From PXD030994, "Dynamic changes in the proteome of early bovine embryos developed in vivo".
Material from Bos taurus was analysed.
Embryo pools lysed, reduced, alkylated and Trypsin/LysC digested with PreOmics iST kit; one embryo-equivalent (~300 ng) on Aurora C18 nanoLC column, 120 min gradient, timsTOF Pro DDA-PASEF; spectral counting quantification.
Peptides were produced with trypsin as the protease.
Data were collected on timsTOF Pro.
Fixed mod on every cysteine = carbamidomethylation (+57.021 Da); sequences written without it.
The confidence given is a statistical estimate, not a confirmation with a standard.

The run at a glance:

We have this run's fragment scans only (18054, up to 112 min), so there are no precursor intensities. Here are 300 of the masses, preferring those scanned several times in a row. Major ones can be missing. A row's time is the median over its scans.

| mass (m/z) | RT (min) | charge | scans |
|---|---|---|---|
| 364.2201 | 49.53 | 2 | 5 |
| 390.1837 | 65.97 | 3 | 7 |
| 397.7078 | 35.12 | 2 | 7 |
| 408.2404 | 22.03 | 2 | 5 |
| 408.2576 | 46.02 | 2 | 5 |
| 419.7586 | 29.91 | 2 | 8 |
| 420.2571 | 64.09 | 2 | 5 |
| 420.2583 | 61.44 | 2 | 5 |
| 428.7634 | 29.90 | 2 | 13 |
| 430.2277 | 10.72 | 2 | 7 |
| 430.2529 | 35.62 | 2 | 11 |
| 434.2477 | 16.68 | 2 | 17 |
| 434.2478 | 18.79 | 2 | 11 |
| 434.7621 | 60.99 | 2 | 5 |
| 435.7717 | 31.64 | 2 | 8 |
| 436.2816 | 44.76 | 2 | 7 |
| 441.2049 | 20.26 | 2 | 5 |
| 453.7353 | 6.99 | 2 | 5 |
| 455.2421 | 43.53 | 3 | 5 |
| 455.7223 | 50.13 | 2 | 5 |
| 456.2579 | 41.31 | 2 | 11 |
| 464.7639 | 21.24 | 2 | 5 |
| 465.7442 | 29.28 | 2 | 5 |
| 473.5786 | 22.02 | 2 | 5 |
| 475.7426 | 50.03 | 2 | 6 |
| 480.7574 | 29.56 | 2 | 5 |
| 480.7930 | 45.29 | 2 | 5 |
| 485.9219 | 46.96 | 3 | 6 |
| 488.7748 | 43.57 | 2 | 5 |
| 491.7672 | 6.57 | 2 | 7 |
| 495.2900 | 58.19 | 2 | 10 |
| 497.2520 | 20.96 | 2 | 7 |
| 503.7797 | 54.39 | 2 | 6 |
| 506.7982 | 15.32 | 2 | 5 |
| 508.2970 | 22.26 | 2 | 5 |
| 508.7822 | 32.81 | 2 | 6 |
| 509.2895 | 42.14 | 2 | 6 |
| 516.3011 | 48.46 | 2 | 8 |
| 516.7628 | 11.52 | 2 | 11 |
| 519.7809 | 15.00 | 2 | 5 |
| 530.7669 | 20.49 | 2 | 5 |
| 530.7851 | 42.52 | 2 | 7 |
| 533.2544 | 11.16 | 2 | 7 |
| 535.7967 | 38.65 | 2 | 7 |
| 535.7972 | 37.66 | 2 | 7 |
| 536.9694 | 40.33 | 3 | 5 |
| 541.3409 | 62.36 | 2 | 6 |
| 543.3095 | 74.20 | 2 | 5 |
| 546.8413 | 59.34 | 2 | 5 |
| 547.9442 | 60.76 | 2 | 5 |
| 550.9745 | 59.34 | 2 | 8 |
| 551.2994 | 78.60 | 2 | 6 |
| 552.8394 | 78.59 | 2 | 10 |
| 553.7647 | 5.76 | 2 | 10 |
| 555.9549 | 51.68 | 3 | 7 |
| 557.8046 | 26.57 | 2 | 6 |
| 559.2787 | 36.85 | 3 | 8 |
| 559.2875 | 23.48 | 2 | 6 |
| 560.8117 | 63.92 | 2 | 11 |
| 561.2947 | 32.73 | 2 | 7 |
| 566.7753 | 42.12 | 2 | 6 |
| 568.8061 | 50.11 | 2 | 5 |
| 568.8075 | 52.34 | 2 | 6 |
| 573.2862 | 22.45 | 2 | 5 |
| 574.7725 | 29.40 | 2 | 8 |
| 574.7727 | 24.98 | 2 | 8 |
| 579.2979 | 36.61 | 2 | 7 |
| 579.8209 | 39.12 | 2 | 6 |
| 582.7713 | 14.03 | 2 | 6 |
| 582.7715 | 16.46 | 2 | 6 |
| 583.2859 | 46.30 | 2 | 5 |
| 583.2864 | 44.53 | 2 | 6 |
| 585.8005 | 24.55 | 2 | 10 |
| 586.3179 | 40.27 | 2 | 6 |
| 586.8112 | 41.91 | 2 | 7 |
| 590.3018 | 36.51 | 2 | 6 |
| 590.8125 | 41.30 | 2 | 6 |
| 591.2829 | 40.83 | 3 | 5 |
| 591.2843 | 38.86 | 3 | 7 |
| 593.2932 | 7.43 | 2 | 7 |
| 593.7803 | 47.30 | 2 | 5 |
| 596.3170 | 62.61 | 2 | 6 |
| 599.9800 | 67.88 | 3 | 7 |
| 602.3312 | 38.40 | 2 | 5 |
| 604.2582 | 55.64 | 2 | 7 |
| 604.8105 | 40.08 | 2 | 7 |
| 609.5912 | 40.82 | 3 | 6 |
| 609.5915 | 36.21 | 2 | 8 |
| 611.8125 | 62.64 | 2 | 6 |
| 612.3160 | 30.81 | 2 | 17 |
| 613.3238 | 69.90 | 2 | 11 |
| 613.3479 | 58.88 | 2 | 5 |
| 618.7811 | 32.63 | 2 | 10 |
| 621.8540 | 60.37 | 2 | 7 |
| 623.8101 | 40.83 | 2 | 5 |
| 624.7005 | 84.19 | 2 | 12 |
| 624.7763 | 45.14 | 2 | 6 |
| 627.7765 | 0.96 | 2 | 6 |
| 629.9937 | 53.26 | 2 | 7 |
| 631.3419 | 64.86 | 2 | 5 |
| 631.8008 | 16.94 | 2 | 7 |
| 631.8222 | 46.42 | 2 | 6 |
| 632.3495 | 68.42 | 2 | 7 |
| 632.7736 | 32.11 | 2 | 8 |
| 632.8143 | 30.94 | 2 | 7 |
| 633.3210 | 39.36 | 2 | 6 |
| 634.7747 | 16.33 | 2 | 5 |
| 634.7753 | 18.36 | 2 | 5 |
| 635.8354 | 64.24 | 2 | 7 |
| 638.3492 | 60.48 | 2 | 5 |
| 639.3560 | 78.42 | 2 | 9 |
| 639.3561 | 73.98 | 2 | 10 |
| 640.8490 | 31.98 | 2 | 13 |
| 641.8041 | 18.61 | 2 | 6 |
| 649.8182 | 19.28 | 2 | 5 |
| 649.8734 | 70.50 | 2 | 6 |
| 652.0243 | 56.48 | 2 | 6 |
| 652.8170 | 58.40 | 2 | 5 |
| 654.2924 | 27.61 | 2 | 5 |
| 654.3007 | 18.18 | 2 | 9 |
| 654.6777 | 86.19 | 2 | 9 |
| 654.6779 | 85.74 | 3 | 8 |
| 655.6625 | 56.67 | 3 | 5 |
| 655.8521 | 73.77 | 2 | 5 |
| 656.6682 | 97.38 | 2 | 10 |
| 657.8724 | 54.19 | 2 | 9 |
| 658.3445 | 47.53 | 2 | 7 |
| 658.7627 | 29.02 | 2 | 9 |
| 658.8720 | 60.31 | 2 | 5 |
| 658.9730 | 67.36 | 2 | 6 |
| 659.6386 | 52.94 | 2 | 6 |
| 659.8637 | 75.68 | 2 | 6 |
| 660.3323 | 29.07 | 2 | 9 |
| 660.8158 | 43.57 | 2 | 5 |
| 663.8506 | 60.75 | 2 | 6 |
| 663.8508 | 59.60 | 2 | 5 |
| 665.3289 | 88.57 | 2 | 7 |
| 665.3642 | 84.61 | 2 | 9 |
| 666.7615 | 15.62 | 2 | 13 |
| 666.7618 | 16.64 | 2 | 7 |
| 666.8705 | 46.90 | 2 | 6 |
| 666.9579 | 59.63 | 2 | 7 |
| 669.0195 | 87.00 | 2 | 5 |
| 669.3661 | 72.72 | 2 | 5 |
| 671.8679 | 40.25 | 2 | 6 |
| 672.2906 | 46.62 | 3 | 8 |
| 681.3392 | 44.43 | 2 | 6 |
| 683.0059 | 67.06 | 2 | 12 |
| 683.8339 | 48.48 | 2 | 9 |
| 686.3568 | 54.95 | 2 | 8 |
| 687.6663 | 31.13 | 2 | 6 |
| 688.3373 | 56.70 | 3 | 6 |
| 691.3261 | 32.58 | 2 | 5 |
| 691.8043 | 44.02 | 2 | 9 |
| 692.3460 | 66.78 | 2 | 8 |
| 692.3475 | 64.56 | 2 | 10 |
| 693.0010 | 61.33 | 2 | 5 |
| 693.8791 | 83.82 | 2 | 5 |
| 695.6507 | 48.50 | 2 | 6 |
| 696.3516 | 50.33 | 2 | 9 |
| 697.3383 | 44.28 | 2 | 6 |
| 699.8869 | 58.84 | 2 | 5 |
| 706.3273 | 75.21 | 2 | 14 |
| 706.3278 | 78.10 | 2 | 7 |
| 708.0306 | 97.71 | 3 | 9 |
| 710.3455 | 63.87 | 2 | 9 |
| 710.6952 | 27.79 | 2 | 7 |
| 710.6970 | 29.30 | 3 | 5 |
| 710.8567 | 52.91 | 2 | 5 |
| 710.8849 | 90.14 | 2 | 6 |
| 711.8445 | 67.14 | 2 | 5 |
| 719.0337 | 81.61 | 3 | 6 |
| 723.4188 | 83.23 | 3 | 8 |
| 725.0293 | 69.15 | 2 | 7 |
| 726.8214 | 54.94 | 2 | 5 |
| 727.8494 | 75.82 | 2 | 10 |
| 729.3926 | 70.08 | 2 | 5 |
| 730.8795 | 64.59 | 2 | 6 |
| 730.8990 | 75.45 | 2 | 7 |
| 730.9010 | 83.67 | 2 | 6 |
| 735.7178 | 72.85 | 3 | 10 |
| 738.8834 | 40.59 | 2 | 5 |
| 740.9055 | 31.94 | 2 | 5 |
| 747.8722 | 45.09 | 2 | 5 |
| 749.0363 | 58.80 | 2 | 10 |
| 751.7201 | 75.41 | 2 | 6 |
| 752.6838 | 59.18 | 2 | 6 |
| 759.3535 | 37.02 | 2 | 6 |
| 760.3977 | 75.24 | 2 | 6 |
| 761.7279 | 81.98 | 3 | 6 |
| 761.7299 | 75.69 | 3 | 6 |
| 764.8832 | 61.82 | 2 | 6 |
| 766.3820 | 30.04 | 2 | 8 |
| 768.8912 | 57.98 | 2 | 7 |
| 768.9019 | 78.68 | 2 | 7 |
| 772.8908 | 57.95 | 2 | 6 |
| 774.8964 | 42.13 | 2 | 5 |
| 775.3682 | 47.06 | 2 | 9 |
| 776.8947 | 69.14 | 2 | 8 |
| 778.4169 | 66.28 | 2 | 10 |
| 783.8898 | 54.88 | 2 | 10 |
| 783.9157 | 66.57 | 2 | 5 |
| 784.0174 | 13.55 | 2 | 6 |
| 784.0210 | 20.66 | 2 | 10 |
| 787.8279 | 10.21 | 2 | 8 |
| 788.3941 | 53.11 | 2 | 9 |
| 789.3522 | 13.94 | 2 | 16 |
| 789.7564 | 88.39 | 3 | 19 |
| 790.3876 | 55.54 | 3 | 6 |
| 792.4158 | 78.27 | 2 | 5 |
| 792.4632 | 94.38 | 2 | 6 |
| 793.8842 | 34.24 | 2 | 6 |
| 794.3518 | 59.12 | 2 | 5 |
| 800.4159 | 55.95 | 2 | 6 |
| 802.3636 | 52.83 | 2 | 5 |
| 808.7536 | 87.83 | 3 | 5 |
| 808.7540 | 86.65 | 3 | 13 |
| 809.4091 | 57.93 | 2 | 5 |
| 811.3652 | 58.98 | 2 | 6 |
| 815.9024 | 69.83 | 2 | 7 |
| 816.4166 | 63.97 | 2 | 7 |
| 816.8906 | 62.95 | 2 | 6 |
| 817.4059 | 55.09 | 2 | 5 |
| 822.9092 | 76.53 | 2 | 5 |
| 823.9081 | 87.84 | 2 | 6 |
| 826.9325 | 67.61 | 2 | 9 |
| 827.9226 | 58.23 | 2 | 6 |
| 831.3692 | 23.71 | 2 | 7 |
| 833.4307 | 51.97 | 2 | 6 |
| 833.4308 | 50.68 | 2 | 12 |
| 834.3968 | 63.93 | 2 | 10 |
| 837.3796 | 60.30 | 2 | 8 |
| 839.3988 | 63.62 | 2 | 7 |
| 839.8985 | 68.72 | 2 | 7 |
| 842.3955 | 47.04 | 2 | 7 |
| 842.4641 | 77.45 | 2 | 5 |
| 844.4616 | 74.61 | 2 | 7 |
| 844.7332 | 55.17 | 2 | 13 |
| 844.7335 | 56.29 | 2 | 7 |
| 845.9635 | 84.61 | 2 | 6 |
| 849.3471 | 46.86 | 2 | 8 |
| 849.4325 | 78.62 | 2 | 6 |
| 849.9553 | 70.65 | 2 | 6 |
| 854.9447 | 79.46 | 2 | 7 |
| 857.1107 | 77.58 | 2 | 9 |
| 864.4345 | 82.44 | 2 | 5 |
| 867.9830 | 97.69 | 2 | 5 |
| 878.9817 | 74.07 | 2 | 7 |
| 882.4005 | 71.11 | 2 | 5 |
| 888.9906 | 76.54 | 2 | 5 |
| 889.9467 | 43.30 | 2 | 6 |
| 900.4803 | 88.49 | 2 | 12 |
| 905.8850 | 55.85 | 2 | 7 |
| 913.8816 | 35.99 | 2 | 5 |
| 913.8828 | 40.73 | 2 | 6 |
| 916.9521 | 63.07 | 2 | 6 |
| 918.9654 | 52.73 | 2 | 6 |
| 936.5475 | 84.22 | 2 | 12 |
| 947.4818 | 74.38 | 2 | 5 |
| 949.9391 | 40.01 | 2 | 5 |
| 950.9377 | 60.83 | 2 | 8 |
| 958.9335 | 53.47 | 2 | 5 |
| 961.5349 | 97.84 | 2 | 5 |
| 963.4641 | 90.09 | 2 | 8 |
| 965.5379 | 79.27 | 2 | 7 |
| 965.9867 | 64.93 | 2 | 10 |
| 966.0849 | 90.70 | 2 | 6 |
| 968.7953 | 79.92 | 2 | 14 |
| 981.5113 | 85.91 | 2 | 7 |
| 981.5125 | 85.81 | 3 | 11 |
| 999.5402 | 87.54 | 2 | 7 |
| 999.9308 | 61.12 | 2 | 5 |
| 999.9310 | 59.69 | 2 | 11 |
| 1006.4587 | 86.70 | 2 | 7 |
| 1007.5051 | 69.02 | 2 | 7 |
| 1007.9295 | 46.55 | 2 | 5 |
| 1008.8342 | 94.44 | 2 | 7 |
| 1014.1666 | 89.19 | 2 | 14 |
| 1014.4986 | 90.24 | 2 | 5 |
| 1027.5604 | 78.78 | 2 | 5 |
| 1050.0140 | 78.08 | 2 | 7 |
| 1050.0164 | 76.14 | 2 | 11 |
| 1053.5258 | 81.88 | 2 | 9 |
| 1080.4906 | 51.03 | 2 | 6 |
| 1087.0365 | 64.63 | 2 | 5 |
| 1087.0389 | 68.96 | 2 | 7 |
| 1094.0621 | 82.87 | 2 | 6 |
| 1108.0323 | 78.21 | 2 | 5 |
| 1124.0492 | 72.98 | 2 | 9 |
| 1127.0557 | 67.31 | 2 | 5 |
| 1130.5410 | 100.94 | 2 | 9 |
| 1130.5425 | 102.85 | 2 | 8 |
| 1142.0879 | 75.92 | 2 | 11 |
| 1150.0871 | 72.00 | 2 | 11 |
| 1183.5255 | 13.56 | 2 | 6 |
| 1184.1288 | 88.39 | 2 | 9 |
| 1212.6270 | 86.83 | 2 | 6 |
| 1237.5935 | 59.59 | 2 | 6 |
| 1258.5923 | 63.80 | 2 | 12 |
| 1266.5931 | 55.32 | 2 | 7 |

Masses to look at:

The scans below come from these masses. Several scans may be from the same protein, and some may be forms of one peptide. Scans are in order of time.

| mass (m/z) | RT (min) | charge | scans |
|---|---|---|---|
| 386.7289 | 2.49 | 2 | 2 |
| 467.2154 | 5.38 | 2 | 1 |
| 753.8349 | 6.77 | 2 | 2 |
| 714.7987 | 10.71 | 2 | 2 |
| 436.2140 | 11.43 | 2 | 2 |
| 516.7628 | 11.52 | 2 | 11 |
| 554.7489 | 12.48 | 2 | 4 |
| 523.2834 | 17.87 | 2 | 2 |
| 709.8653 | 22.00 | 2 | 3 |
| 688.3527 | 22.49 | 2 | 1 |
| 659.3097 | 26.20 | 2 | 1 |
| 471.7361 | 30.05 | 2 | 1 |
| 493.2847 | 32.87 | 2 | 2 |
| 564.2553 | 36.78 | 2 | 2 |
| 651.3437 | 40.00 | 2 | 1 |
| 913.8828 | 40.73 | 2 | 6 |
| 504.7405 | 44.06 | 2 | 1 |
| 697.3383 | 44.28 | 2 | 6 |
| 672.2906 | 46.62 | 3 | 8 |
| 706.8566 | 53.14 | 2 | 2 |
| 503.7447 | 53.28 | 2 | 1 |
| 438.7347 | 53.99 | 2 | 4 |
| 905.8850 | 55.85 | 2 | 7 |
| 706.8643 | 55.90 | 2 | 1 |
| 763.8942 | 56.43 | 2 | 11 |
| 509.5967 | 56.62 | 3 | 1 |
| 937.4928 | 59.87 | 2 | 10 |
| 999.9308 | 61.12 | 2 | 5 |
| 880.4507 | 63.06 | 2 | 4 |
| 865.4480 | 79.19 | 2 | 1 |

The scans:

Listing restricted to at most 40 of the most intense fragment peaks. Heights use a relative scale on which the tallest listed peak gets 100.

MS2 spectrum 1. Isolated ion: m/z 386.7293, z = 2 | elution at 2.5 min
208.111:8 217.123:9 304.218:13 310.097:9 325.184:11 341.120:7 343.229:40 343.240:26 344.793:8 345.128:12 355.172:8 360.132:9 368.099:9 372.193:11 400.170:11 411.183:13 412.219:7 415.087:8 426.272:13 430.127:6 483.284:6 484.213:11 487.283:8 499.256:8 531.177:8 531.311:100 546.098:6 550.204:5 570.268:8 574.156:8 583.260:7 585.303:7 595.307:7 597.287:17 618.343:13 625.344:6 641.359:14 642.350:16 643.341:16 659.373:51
Candidate sequences:
#1 LQAIAEK	50%
#2 something else	50%
Source protein: Paralemmin-1 (PALM, F1N3Q4), if the peptide is right
Peak identities: y5 at 531.311; y6 at 659.373; y6-NH3 at 642.350; y6-H2O at 641.359; b4 at 426.272

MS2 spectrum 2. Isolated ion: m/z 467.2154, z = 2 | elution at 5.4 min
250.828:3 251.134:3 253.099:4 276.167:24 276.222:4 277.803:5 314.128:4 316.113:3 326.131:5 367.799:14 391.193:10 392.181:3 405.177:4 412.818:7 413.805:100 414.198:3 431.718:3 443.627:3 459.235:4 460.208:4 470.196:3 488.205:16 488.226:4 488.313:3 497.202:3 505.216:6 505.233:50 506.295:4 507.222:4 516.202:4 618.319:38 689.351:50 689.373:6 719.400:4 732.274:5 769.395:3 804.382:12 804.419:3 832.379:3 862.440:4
Candidate sequences:
#1 EDALNDTR	99%
Source protein: Clusterin (CLU, P17697)
Peak identities: y4 at 505.233; y6 at 689.351; y5 at 618.319; y2 at 276.167; y4-NH3 at 488.205; y7 at 804.382; y3 at 391.193; b3 at 316.113; int(DALN) at 414.198

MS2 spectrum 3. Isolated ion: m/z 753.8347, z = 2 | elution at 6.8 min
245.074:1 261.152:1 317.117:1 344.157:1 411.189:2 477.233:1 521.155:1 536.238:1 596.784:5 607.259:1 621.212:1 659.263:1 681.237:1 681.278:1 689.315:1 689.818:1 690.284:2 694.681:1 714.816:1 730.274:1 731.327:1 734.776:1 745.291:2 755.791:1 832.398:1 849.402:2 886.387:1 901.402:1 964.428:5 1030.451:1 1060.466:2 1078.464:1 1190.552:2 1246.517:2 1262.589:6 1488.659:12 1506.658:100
Relative to scan 2, the neutral mass is about 573.24 Da heavier. Shifted by that mass: scan 2's y2 to 849.402 (y7 here), y3 to 964.428 (y8 here), y4 to 1078.464 (y9 here), y6 to 1262.589 (y11 here).
Candidate sequences:
#1 EDALNDTRDSENK	99%
Source protein: Clusterin (CLU, P17697)
Peak identities: precursor at 1506.658; y11 at 1262.589; y8 at 964.428; y7 at 849.402; y9-H2O at 1060.466; b11 at 1246.517; b4-H2O at 411.189; y2 at 261.152; b2 at 245.074; y4 at 477.233; y12^2+ iso1 at 689.818; b9 at 1030.451; y12^2+ at 689.315; y9 at 1078.464; y6-NH3 at 731.327

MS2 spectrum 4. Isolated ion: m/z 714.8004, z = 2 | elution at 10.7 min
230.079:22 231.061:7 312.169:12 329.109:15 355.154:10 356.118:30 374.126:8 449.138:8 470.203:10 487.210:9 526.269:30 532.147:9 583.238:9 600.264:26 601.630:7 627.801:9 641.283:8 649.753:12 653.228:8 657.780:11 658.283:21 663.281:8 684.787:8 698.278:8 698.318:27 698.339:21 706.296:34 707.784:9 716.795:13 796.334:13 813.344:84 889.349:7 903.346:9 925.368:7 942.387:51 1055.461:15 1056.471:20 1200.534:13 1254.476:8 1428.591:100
Candidate sequences:
#1 NDGSLEDGDDVHR	99%
Source protein: Serine incorporator 1 (SERINC1, Q3MHV9)
Peak identities: precursor at 1428.591; y7 at 813.344; y8 at 942.387; precursor-NH3^2+ at 706.296; y4 at 526.269; b4-H2O at 356.118; y6 at 698.318; y11^2+ at 600.264; b2 at 230.079; y9 at 1055.461; y12^2+ at 657.780; b5 at 487.210; b4 at 374.126; b12 at 1254.476; y8-NH3 at 925.368; int(DD) at 231.061

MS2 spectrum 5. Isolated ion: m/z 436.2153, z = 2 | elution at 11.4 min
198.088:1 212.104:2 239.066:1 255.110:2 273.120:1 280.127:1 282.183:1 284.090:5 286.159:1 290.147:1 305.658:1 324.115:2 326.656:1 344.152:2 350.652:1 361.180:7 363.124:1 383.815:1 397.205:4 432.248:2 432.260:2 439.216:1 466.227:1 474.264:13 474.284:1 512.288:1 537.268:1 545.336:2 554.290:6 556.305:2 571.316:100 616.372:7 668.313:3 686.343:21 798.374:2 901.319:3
Candidate sequences:
#1 GQDPLADR	99%
Source protein: Major vault protein (MVP, Q3SYU9)
Peak identities: y5 at 571.316; y6 at 686.343; y4 at 474.264; y3 at 361.180; y5-NH3 at 554.290; b3-NH3 at 284.090; int(DPLA) at 397.205; y3-NH3 at 344.152; a3 at 273.120; y5^2+ at 286.159; y2 at 290.147

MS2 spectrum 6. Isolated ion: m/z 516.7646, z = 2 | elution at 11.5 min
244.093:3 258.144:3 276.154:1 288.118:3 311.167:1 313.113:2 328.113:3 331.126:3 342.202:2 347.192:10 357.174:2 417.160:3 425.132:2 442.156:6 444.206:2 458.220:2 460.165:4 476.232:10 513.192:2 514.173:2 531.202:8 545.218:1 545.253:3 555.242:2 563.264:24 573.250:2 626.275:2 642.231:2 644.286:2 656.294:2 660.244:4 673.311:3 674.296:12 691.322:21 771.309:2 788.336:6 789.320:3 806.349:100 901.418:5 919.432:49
Candidate sequences:
#1 ILDQSEAEK	99%
Source protein: Major vault protein (MVP, Q3SYU9)
Peak identities: y7 at 806.349; y8 at 919.432; y5 at 563.264; y6 at 691.322; y6-NH3 at 674.296; y4 at 476.232; y3 at 347.192; y7-H2O at 788.336; y8-H2O at 901.418; int(DQSE) at 460.165; int(SEA) at 288.118; int(DQ) at 244.093; int(SEAE) at 417.160; y5-H2O at 545.253; int(DQS) at 331.126; y2-H2O at 258.144; y6-H2O at 673.311; y7-NH3 at 789.320; b3 at 342.202; int(DQS-H2O) at 313.113; int(LDQS) at 444.206; y4-H2O at 458.220; int(LDQ) at 357.174; y2 at 276.154

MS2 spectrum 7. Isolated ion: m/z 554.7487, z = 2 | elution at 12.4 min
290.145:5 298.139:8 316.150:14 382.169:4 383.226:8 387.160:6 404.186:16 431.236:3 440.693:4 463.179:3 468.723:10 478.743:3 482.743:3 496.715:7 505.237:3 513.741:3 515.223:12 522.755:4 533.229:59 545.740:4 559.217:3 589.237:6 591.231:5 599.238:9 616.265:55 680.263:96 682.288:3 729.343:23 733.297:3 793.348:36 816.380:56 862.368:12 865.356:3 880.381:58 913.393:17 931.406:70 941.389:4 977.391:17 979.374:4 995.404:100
Candidate sequences:
#1 IDSLM(+15.99)ENDR	99%
Source protein: Clusterin (CLU, P17697)
Peak identities: y8 at 995.404; y5 at 680.263; y8-CH4SO at 931.406; y4 at 533.229; y7 at 880.381; y7-CH4SO at 816.380; y5-CH4SO at 616.265; y6 at 793.348; y8-H2O at 977.391; y3 at 404.186; b3 at 316.150; y7-H2O at 862.368; y4-H2O at 515.223; b3-H2O at 298.139; y3-NH3 at 387.160; y2 at 290.145; precursor-H2O^2+ at 545.740; y7^2+ at 440.693

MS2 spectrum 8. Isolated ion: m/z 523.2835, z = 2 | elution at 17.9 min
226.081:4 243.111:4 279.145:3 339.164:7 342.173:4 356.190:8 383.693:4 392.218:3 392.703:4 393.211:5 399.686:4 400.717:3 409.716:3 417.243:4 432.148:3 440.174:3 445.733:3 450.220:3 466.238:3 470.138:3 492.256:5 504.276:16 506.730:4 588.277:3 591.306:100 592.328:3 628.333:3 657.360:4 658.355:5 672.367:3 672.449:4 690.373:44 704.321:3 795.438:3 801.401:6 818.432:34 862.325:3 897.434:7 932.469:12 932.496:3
Candidate sequences:
#1 LNQVSSEIR	99%
Source protein: Very-long-chain 3-oxoacyl-CoA reductase (HSD17B12, F6RBM0)
Peak identities: y5 at 591.306; y6 at 690.373; y7 at 818.432; y4 at 504.276; y8 at 932.469; b3 at 356.190; b3-NH3 at 339.164; y7-NH3 at 801.401; y3 at 417.243; int(NQV) at 342.173; y7^2+ at 409.716; y6-H2O at 672.367; y7-H2O^2+ at 400.717

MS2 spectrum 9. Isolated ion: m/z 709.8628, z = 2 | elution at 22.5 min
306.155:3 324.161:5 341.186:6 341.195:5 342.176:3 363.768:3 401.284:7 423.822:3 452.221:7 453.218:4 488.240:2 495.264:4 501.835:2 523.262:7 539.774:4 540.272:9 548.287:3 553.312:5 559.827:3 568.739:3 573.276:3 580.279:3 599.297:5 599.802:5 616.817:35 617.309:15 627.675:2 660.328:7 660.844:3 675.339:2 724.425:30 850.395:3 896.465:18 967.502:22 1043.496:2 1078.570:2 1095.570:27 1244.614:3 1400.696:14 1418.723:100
Candidate sequences:
#1 VSHQAGDHWLIR	99%
Source protein: Major vault protein (MVP, Q3SYU9)
Peak identities: precursor at 1418.723; y10^2+ at 616.817; y5 at 724.425; y9 at 1095.570; y8 at 967.502; y7 at 896.465; y11^2+ at 660.328; b4 at 452.221; y3 at 401.284; b5 at 523.262; b3 at 324.161; y9-NH3^2+ at 539.774; a5 at 495.264; y9^2+ at 548.287; b3-H2O at 306.155; b11 at 1244.614; b6 at 580.279

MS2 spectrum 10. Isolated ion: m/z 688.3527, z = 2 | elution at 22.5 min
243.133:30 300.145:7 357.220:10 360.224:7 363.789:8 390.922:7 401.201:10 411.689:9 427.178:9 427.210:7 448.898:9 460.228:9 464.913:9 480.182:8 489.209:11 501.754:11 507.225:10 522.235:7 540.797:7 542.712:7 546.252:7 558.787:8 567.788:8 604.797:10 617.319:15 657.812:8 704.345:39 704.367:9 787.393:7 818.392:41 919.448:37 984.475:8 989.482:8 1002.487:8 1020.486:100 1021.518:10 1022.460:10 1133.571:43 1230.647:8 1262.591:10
Candidate sequences:
#1 IEITTNSQEAAAK	99%
Source protein: a variant or close relative of Major vault protein (MVP, Q3SYU9)
Peak identities: y10 at 1020.486; y11 at 1133.571; y8 at 818.392; y9 at 919.448; b2 at 243.133; y6 at 617.319; y10-H2O^2+ at 501.754; y9^2+ at 460.228; y7 at 704.367; y11-NH3^2+ at 558.787; y10-H2O at 1002.487; y4 at 360.224

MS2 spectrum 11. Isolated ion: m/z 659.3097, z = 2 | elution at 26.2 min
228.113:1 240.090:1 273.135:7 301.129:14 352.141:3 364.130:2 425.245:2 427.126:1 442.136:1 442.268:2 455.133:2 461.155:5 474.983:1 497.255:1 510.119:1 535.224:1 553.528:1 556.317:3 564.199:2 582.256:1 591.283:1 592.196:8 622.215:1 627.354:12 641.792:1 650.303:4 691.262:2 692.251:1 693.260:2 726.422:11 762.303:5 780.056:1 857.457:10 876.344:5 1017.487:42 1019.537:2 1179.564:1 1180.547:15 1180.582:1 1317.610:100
Candidate sequences:
#1 HYCMVANPVAR	99%
Source protein: Major vault protein (MVP, Q3SYU9)
Peak identities: precursor at 1317.610; y9 at 1017.487; y10 at 1180.547; b2 at 301.129; y6 at 627.354; y7 at 726.422; y8 at 857.457; b4 at 592.196; a2 at 273.135; b7 at 876.344; b6 at 762.303; b3 at 461.155; precursor-H2O^2+ at 650.303; y5 at 556.317; a4 at 564.199; b5 at 691.262; y4 at 442.268; y4-NH3 at 425.245; y10-NH3^2+ at 582.256

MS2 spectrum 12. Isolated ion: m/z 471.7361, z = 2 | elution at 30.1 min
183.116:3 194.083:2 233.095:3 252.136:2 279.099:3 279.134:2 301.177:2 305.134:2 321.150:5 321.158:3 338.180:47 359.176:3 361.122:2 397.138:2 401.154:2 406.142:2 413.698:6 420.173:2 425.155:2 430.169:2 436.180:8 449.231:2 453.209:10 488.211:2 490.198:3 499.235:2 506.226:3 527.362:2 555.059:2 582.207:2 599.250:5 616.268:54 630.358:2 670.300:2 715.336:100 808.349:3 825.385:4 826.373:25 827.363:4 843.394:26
Candidate sequences:
#1 VQVYDYR	99%
Source protein: Major vault protein (MVP, Q3SYU9)
Peak identities: y5 at 715.336; y4 at 616.268; y2 at 338.180; y6 at 843.394; y6-NH3 at 826.373; y3 at 453.209; y3-NH3 at 436.180; y2-NH3 at 321.150; y6-H2O at 825.385

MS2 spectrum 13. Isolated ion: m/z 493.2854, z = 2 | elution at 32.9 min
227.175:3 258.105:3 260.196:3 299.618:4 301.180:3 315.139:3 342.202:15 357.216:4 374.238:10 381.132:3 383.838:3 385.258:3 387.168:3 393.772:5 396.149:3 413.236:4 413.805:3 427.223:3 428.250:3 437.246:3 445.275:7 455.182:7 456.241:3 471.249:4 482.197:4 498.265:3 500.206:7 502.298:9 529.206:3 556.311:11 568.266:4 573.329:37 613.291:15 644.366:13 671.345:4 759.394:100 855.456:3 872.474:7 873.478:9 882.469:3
Candidate sequences:
#1 LLDAAGANLK	99%
Source protein: Glyoxylate reductase/hydroxypyruvate reductase (GRHPR, F1MB84)
Peak identities: y8 at 759.394; y6 at 573.329; b3 at 342.202; y7 at 644.366; y6-NH3 at 556.311; y3 at 374.238; y5 at 502.298; y9 at 872.474; y4 at 445.275; y3-NH3 at 357.216; b4 at 413.236; y9-NH3 at 855.456; y2 at 260.196; int(DAA) at 258.105; b2 at 227.175; y4-NH3 at 428.250

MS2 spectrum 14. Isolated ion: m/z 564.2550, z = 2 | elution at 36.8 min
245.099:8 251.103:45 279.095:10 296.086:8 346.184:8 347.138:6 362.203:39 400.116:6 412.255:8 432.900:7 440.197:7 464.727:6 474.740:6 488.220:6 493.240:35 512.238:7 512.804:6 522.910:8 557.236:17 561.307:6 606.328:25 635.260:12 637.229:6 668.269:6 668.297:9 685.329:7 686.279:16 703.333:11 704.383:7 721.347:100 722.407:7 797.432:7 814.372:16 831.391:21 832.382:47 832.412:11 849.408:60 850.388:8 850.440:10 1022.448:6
Candidate sequences:
#1 DYQDLMNTK	99%
Source protein: Keratin 2 (KRT2, G3MZ71) (or a close relative)
Peak identities: y6 at 721.347; y7 at 849.408; y7-NH3 at 832.382; a2 at 251.103; y3 at 362.203; y4 at 493.240; y5 at 606.328; y7-H2O at 831.391; b5 at 635.260; y6-H2O at 703.333; b2 at 279.095; int(MNT) at 347.138

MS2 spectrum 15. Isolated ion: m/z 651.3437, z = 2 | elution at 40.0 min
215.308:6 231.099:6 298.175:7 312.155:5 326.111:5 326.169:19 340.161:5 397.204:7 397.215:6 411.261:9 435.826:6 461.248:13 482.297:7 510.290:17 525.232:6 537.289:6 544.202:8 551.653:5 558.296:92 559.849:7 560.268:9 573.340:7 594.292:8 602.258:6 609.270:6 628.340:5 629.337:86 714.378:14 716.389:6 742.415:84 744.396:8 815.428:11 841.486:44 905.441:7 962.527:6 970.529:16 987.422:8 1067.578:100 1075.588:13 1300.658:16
Candidate sequences:
#1 AYPEVLAPGGTAR	99%
Source protein: GH3 domain containing (GHDC, F1MRP0)
Peak identities: y11 at 1067.578; y6 at 558.296; y7 at 629.337; y8 at 742.415; y9 at 841.486; int(PEV) at 326.169; int(PEVLA) at 510.290; y10 at 970.529; y5 at 461.248; b5 at 560.268; b7 at 744.396

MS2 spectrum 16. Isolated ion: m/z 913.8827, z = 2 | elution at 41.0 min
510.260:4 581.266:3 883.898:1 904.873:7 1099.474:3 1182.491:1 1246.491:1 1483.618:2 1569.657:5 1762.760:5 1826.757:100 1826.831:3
Candidate sequences:
#1 EQSHVM(+15.99)DVMEDSFTR	85%
#2 something else	15%
Source protein: Clusterin (CLU, P17697)
Peak identities: precursor at 1826.757; precursor-H2O^2+ at 904.873; y13 at 1569.657; y4 at 510.260; b5 at 581.266; y9 at 1099.474; y10 at 1246.491

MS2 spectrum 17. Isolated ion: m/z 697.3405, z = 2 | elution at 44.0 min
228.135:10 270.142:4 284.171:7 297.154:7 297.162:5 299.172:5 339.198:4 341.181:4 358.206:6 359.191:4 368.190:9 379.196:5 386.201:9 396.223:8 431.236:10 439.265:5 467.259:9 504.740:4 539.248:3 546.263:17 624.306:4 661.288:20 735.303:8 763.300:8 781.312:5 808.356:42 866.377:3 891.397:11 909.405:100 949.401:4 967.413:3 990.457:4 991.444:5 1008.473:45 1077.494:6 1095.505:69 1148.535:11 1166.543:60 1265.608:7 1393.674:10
Candidate sequences:
#1 GAVASVTFDDFHK	99%
Source protein: Major vault protein (MVP, Q3SYU9)
Peak identities: y7 at 909.405; y9 at 1095.505; y10 at 1166.543; y8 at 1008.473; y6 at 808.356; y5 at 661.288; y4 at 546.263; y10-H2O at 1148.535; y7-H2O at 891.397; precursor at 1393.674; b3 at 228.135; y3 at 431.236; b5-H2O at 368.190; b6-H2O at 467.259; b5 at 386.201; y2 at 284.171; y11 at 1265.608; a5 at 358.206; y9-H2O at 1077.494; b4 at 299.172; y8-NH3 at 991.444; y11-H2O^2+ at 624.306; y8-H2O at 990.457; int(ASVT) at 359.191; y8^2+ at 504.740; y9-H2O^2+ at 539.248

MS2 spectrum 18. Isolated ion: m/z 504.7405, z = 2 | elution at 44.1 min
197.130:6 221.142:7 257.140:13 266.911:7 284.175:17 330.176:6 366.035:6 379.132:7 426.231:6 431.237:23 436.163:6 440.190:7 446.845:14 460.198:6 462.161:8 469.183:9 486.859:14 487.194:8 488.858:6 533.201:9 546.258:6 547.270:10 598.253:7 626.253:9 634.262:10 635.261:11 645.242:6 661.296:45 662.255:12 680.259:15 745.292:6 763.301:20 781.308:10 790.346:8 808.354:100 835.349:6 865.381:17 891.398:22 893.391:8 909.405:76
Against scan 17, the neutral mass is about 385.20 Da lighter. Shared peaks include scan 17's y2, y3, y4, y5, y6 and y7.
Candidate sequences:
#1 VTFDDFHK	99%
Source protein: Major vault protein (MVP, Q3SYU9)
Peak identities: y6 at 808.354; y7 at 909.405; y5 at 661.296; y3 at 431.237; y7-H2O at 891.398; y2 at 284.175; y6-H2O at 790.346; y4 at 546.258; b3-H2O at 330.176

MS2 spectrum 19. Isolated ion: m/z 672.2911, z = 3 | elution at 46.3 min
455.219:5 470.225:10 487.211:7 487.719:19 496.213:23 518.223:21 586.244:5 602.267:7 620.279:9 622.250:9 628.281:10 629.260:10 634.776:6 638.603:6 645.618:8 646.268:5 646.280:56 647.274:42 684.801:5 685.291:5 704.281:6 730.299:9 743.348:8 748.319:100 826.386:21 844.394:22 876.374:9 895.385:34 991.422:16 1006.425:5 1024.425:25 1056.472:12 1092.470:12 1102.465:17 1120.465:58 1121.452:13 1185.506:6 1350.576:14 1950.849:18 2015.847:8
Candidate sequences:
#1 TPYHFPTM(+15.99)EFTENNDR	99%
Source protein: Clusterin (CLU, P17697)
Peak identities: y6 at 748.319; b9 at 1120.465; y5 at 647.274; y7 at 895.385; y8 at 1024.425; b8^2+ at 496.213; b7 at 844.394; b7-H2O at 826.386; y4 at 518.223; b9-H2O at 1102.465; b8 at 991.422; b11-H2O at 1350.576; a9 at 1092.470; b9-CH4SO at 1056.472; b5-H2O at 628.281; y5-H2O at 629.260; y6-H2O at 730.299; int(PTM(+15.99)EF) at 622.250; b6 at 743.348; b8-H2O^2+ at 487.211; y15^3+ at 638.603; y8-H2O at 1006.425; y11^2+ at 685.291; y9^2+ at 586.244; b11^2+ at 684.801

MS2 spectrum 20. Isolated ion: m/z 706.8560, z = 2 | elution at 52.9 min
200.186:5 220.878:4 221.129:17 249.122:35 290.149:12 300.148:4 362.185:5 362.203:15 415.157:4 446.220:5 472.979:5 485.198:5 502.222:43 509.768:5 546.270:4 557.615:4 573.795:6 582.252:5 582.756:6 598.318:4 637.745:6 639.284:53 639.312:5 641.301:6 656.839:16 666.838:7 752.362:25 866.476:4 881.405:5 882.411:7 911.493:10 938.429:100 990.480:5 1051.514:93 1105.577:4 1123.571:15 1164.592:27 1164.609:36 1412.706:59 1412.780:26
Candidate sequences:
#1 TFIIGELHPDDR	99%
Source protein: Cytochrome b5 (CYB5A, P00171)
Peak identities: y8 at 938.429; y9 at 1051.514; precursor at 1412.706; y5 at 639.284; y4 at 502.222; y10 at 1164.609; b2 at 249.122; y6 at 752.362; a2 at 221.129; b10 at 1123.571; b3 at 362.203; y2 at 290.149; b8 at 911.493; y10-H2O^2+ at 573.795; y4-NH3 at 485.198; y7 at 881.405; b10-H2O at 1105.577

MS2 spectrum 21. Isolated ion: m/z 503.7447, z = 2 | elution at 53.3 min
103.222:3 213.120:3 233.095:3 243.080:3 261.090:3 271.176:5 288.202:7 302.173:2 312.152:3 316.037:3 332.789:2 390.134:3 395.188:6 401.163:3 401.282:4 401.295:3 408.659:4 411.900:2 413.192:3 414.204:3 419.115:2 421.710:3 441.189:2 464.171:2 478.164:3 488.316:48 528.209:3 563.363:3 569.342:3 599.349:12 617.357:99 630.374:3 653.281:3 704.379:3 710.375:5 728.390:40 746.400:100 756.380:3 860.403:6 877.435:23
Candidate sequences:
#1 (+42.01)-SMEESIIR	99%
Source protein: Major vault protein (MVP, Q3SYU9)
Peak identities: y6 at 746.400; y5 at 617.357; y4 at 488.316; y6-H2O at 728.390; y7 at 877.435; y5-H2O at 599.349; y2 at 288.202; y7-NH3 at 860.403; y2-NH3 at 271.176; y3 at 401.282; b2 at 261.090; b3 at 390.134; a2 at 233.095; b2-H2O at 243.080

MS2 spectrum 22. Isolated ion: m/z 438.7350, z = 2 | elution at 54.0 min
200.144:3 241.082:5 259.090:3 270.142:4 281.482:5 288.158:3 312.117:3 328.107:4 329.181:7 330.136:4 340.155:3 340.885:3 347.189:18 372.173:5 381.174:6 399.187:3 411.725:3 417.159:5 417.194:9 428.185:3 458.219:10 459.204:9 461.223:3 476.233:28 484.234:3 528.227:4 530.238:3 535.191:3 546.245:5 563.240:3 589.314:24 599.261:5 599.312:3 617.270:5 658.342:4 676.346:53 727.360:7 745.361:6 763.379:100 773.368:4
Candidate sequences:
#1 LSSLEEAK	99%
Source protein: Clusterin (CLU, P17697)
Peak identities: y7 at 763.379; y6 at 676.346; y4 at 476.233; y5 at 589.314; y3 at 347.189; y4-H2O at 458.219; int(SSLE) at 417.194; y4-NH3 at 459.204; y3-H2O at 329.181; y7-H2O at 745.361; int(EE-H2O) at 241.082; int(LEE) at 372.173; b3-H2O at 270.142; y6-H2O at 658.342; b3 at 288.158; int(EE) at 259.090

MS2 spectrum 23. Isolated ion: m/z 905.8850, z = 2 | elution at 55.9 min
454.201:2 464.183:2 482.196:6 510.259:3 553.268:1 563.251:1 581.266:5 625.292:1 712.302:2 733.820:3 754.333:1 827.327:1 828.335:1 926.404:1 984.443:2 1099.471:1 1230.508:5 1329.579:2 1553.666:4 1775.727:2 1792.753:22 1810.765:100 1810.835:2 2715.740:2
Against scan 16, the neutral mass is about 16.00 Da lighter. Shared peaks include scan 16's b5, y4 and y9. Moved by the same mass: that scan's y10 to 1230.508, y13 to 1553.666.
Candidate sequences:
#1 EQSHVMDVMEDSFTR	99%
Source protein: Clusterin (CLU, P17697)
Peak identities: precursor at 1810.765; b4 at 482.196; b5 at 581.266; y10 at 1230.508; y13 at 1553.666; y12^2+ at 733.820; y4 at 510.259; a4 at 454.201; b6 at 712.302; y8 at 984.443; b4-H2O at 464.183; y11 at 1329.579; y9 at 1099.471; b5-H2O at 563.251; b8 at 926.404; b7 at 827.327; a5 at 553.268; y6 at 754.333; y5 at 625.292

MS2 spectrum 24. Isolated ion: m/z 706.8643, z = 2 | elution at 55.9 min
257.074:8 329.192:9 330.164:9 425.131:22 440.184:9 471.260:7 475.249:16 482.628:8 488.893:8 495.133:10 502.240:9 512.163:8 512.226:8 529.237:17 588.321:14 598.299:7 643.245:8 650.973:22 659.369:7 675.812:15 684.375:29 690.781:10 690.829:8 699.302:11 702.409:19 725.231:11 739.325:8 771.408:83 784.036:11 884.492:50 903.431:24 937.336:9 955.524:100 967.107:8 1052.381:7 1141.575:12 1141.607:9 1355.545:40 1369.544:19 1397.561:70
Candidate sequences:
#1 EAAWALSNVAAGPR	99%
Source protein: Importin subunit alpha-8 (KPNA7, C1JZ66)
Peak identities: y10 at 955.524; y8 at 771.408; y9 at 884.492; y7 at 684.375; b5 at 529.237; y11 at 1141.607; y3 at 329.192; y5 at 471.260

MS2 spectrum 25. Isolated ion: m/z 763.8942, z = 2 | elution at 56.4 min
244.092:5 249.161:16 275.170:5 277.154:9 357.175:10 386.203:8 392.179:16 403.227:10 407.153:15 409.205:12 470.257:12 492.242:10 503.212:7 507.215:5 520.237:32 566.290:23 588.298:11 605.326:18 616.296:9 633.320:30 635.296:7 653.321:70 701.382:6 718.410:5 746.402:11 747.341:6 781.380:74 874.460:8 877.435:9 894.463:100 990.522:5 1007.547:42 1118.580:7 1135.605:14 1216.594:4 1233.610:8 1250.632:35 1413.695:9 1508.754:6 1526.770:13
Candidate sequences:
#1 LYDQLLQSYQQK	99%
Source protein: Clusterin (CLU, P17697)
Peak identities: y7 at 894.463; y6 at 781.380; y5 at 653.321; y8 at 1007.547; y10 at 1250.632; b4 at 520.237; b5 at 633.320; y4 at 566.290; a5 at 605.326; a2 at 249.161; b3 at 392.179; int(YDQ) at 407.153; y9 at 1135.605; precursor at 1526.770; int(DQLL) at 470.257; b6 at 746.402; y3 at 403.227; int(DQL) at 357.175; a4 at 492.242; b2 at 277.154; y7-NH3 at 877.435; y11 at 1413.695; b5-NH3 at 616.296; b7 at 874.460; y3-NH3 at 386.203; y10-NH3 at 1233.610; y9-NH3 at 1118.580; b4-NH3 at 503.212; a6 at 718.410; y2 at 275.170; y8-NH3 at 990.522; int(DQ) at 244.092; int(QSYQ) at 507.215

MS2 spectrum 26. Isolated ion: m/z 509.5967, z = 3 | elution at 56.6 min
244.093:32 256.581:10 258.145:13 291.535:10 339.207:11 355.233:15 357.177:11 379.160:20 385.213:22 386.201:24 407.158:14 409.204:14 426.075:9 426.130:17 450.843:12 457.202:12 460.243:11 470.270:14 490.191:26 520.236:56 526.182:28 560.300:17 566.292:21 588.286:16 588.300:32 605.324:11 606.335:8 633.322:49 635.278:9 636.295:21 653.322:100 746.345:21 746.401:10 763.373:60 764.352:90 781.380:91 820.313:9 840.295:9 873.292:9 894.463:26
The same neutral mass as scan 25, in a different charge state and at about the same time. The peaks in common include scan 25's b4, b5, b6, y4, y5, y6 and y7.
Candidate sequences:
#1 LYDQLLQSYQQK	90%
Source protein: Clusterin (CLU, P17697)
Peak identities: y5 at 653.322; y6 at 781.380; y6-NH3 at 764.352; y6-H2O at 763.373; b4 at 520.236; b5 at 633.322; int(DQ) at 244.093; y7 at 894.463; y3-NH3 at 386.201; y5-NH3 at 636.295; y4 at 566.292; int(QSY) at 379.160; int(QLL) at 355.233; y2-NH3 at 258.145; int(DQL) at 357.177; a5 at 605.324; b6 at 746.401

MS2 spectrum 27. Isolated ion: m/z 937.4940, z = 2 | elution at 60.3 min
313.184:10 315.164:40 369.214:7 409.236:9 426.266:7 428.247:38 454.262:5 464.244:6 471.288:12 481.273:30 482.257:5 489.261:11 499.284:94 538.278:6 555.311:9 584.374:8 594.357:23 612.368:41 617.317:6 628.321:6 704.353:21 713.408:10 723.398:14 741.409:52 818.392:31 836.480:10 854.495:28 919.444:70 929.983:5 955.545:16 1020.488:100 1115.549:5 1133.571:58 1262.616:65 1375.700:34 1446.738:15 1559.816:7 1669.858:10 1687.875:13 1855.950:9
Relative to scan 10, this peptide measures about 498.28 Da heavier. Shared peaks include scan 10's y6, y7, y8, y9, y10 and y11. Shifted by that mass: that scan's b2 to 741.409 (b7 here).
Candidate sequences:
#1 SVQLAIEITTNSQEAAAK	99%
Source protein: a variant or close relative of Major vault protein (MVP, Q3SYU9)
Peak identities: y10 at 1020.488; b5 at 499.284; y9 at 919.444; y12 at 1262.616; y11 at 1133.571; b7 at 741.409; b6 at 612.368; b3 at 315.164; b4 at 428.247; y13 at 1375.700; y8 at 818.392; b5-H2O at 481.273; b8 at 854.495; b6-H2O at 594.357; y7 at 704.353; b9 at 955.545; y14 at 1446.738; b7-H2O at 723.398; y16 at 1687.875; a5 at 471.288; y5 at 489.261; b8-H2O at 836.480; y16-H2O at 1669.858; int(QLA) at 313.184; a6 at 584.374; int(QLAI) at 426.266; y15 at 1559.816; y6 at 617.317; b5-NH3 at 482.257

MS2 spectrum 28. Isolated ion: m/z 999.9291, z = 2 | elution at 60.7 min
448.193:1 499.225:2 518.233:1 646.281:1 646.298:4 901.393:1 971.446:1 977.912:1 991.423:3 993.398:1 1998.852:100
Candidate sequences:
#1 TPYHFPTMEFTENNDR	60%
#2 something else	40%
Source protein: Clusterin (CLU, P17697), if the peptide is right
Peak identities: precursor at 1998.852; b5 at 646.298; precursor-NH3^2+ at 991.423; b4 at 499.225; y4 at 518.233

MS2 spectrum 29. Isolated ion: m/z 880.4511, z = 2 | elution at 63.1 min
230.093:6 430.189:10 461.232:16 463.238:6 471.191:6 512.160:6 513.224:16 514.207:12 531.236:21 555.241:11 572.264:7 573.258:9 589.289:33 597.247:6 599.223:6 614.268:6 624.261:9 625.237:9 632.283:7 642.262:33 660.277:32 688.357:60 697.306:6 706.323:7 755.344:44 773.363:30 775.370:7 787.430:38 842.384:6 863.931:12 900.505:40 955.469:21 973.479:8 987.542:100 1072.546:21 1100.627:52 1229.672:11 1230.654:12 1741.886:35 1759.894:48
Candidate sequences:
#1 SLDNTELSLVVQEQGK	99%
Source protein: Adhesion G protein-coupled receptor E5 (ADGRE5, Q8SQA4)
Peak identities: y9 at 987.542; y6 at 688.357; y10 at 1100.627; precursor at 1759.894; b7-H2O at 755.344; y8 at 900.505; y7 at 787.430; b6-H2O at 642.262; y5 at 589.289; b6 at 660.277; b7 at 773.363; b9-H2O at 955.469; b5 at 531.236; b10 at 1072.546; b5-H2O at 513.224; y4 at 461.232; b5-NH3 at 514.207; y11 at 1229.672; b4 at 430.189; b9 at 973.479; y5-NH3 at 572.264; a6 at 632.283; b8-H2O at 842.384

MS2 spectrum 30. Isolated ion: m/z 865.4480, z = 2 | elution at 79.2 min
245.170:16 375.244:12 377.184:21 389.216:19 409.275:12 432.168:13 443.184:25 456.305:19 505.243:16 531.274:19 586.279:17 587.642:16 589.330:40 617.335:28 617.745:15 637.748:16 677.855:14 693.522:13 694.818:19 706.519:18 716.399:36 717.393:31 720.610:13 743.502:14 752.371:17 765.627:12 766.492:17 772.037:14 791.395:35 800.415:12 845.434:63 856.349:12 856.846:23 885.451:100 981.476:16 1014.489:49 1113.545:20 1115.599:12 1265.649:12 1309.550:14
Candidate sequences:
#1 DFLQLVEPGGGGANSLR	90%
Source protein: Semaphorin 3B (SEMA3B, E1B9T2)
Peak identities: y10 at 885.451; b7 at 845.434; y11 at 1014.489; a5 at 589.330; b6 at 716.399; b5 at 617.335; b11 at 1113.545; int(FLQ) at 389.216; y14^2+ at 677.855

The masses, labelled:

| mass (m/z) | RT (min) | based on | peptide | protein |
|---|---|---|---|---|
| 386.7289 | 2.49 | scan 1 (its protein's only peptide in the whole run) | LQAIAEK (uncertain) | PALM, if the peptide is right (rests on one peptide) |
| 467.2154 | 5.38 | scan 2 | EDALNDTR | CLU |
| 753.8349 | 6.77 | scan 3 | EDALNDTRDSENK | CLU |
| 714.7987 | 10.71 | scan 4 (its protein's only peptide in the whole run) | NDGSLEDGDDVHR | SERINC1 (rests on one peptide) |
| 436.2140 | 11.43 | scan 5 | GQDPLADR | MVP |
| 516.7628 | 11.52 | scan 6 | ILDQSEAEK | MVP |
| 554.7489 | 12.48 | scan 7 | IDSLM(+15.99)ENDR | CLU |
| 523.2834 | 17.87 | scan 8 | LNQVSSEIR | HSD17B12 |
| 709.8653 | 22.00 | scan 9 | VSHQAGDHWLIR | MVP |
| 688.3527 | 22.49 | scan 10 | IEITTNSQEAAAK | a variant or close relative of MVP |
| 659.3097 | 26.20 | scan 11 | HYCMVANPVAR | MVP |
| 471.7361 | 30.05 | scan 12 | VQVYDYR | MVP |
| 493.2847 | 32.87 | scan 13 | LLDAAGANLK | GRHPR |
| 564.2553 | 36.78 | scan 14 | DYQDLMNTK | KRT2 (or a close relative) |
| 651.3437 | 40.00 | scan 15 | AYPEVLAPGGTAR | GHDC |
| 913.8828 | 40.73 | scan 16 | EQSHVM(+15.99)DVMEDSFTR | CLU |
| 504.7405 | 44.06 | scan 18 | VTFDDFHK | MVP |
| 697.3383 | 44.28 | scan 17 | GAVASVTFDDFHK | MVP |
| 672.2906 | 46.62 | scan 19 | TPYHFPTM(+15.99)EFTENNDR | CLU |
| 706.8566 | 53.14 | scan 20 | TFIIGELHPDDR | CYB5A |
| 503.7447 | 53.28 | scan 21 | (+42.01)-SMEESIIR | MVP |
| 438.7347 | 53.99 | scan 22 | LSSLEEAK | CLU |
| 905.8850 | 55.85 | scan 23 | EQSHVMDVMEDSFTR | CLU |
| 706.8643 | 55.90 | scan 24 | EAAWALSNVAAGPR | KPNA7 |
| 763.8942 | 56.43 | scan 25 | LYDQLLQSYQQK | CLU |
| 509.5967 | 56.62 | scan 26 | LYDQLLQSYQQK | CLU |
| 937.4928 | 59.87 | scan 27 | SVQLAIEITTNSQEAAAK | a variant or close relative of MVP |
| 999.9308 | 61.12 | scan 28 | TPYHFPTMEFTENNDR (uncertain) | CLU, if the peptide is right |
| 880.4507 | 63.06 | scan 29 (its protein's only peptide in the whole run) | SLDNTELSLVVQEQGK | ADGRE5 (rests on one peptide) |
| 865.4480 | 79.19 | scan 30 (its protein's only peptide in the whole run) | DFLQLVEPGGGGANSLR | SEMA3B (rests on one peptide) |

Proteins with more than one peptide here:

- Scans 2, 3, 7, 16, 19, 22, 23, 25 and 26: 7 peptides of Clusterin (CLU, P17697). These scans cover residues 65-72, 76-88, 153-176, 259-274 and 332-343 of its 439 residues. Scan 28 may belong here too.
- Scans 5, 6, 9, 10, 11, 12, 17, 18, 21 and 27: 10 peptides of Major vault protein (MVP, Q3SYU9) or of its close relatives.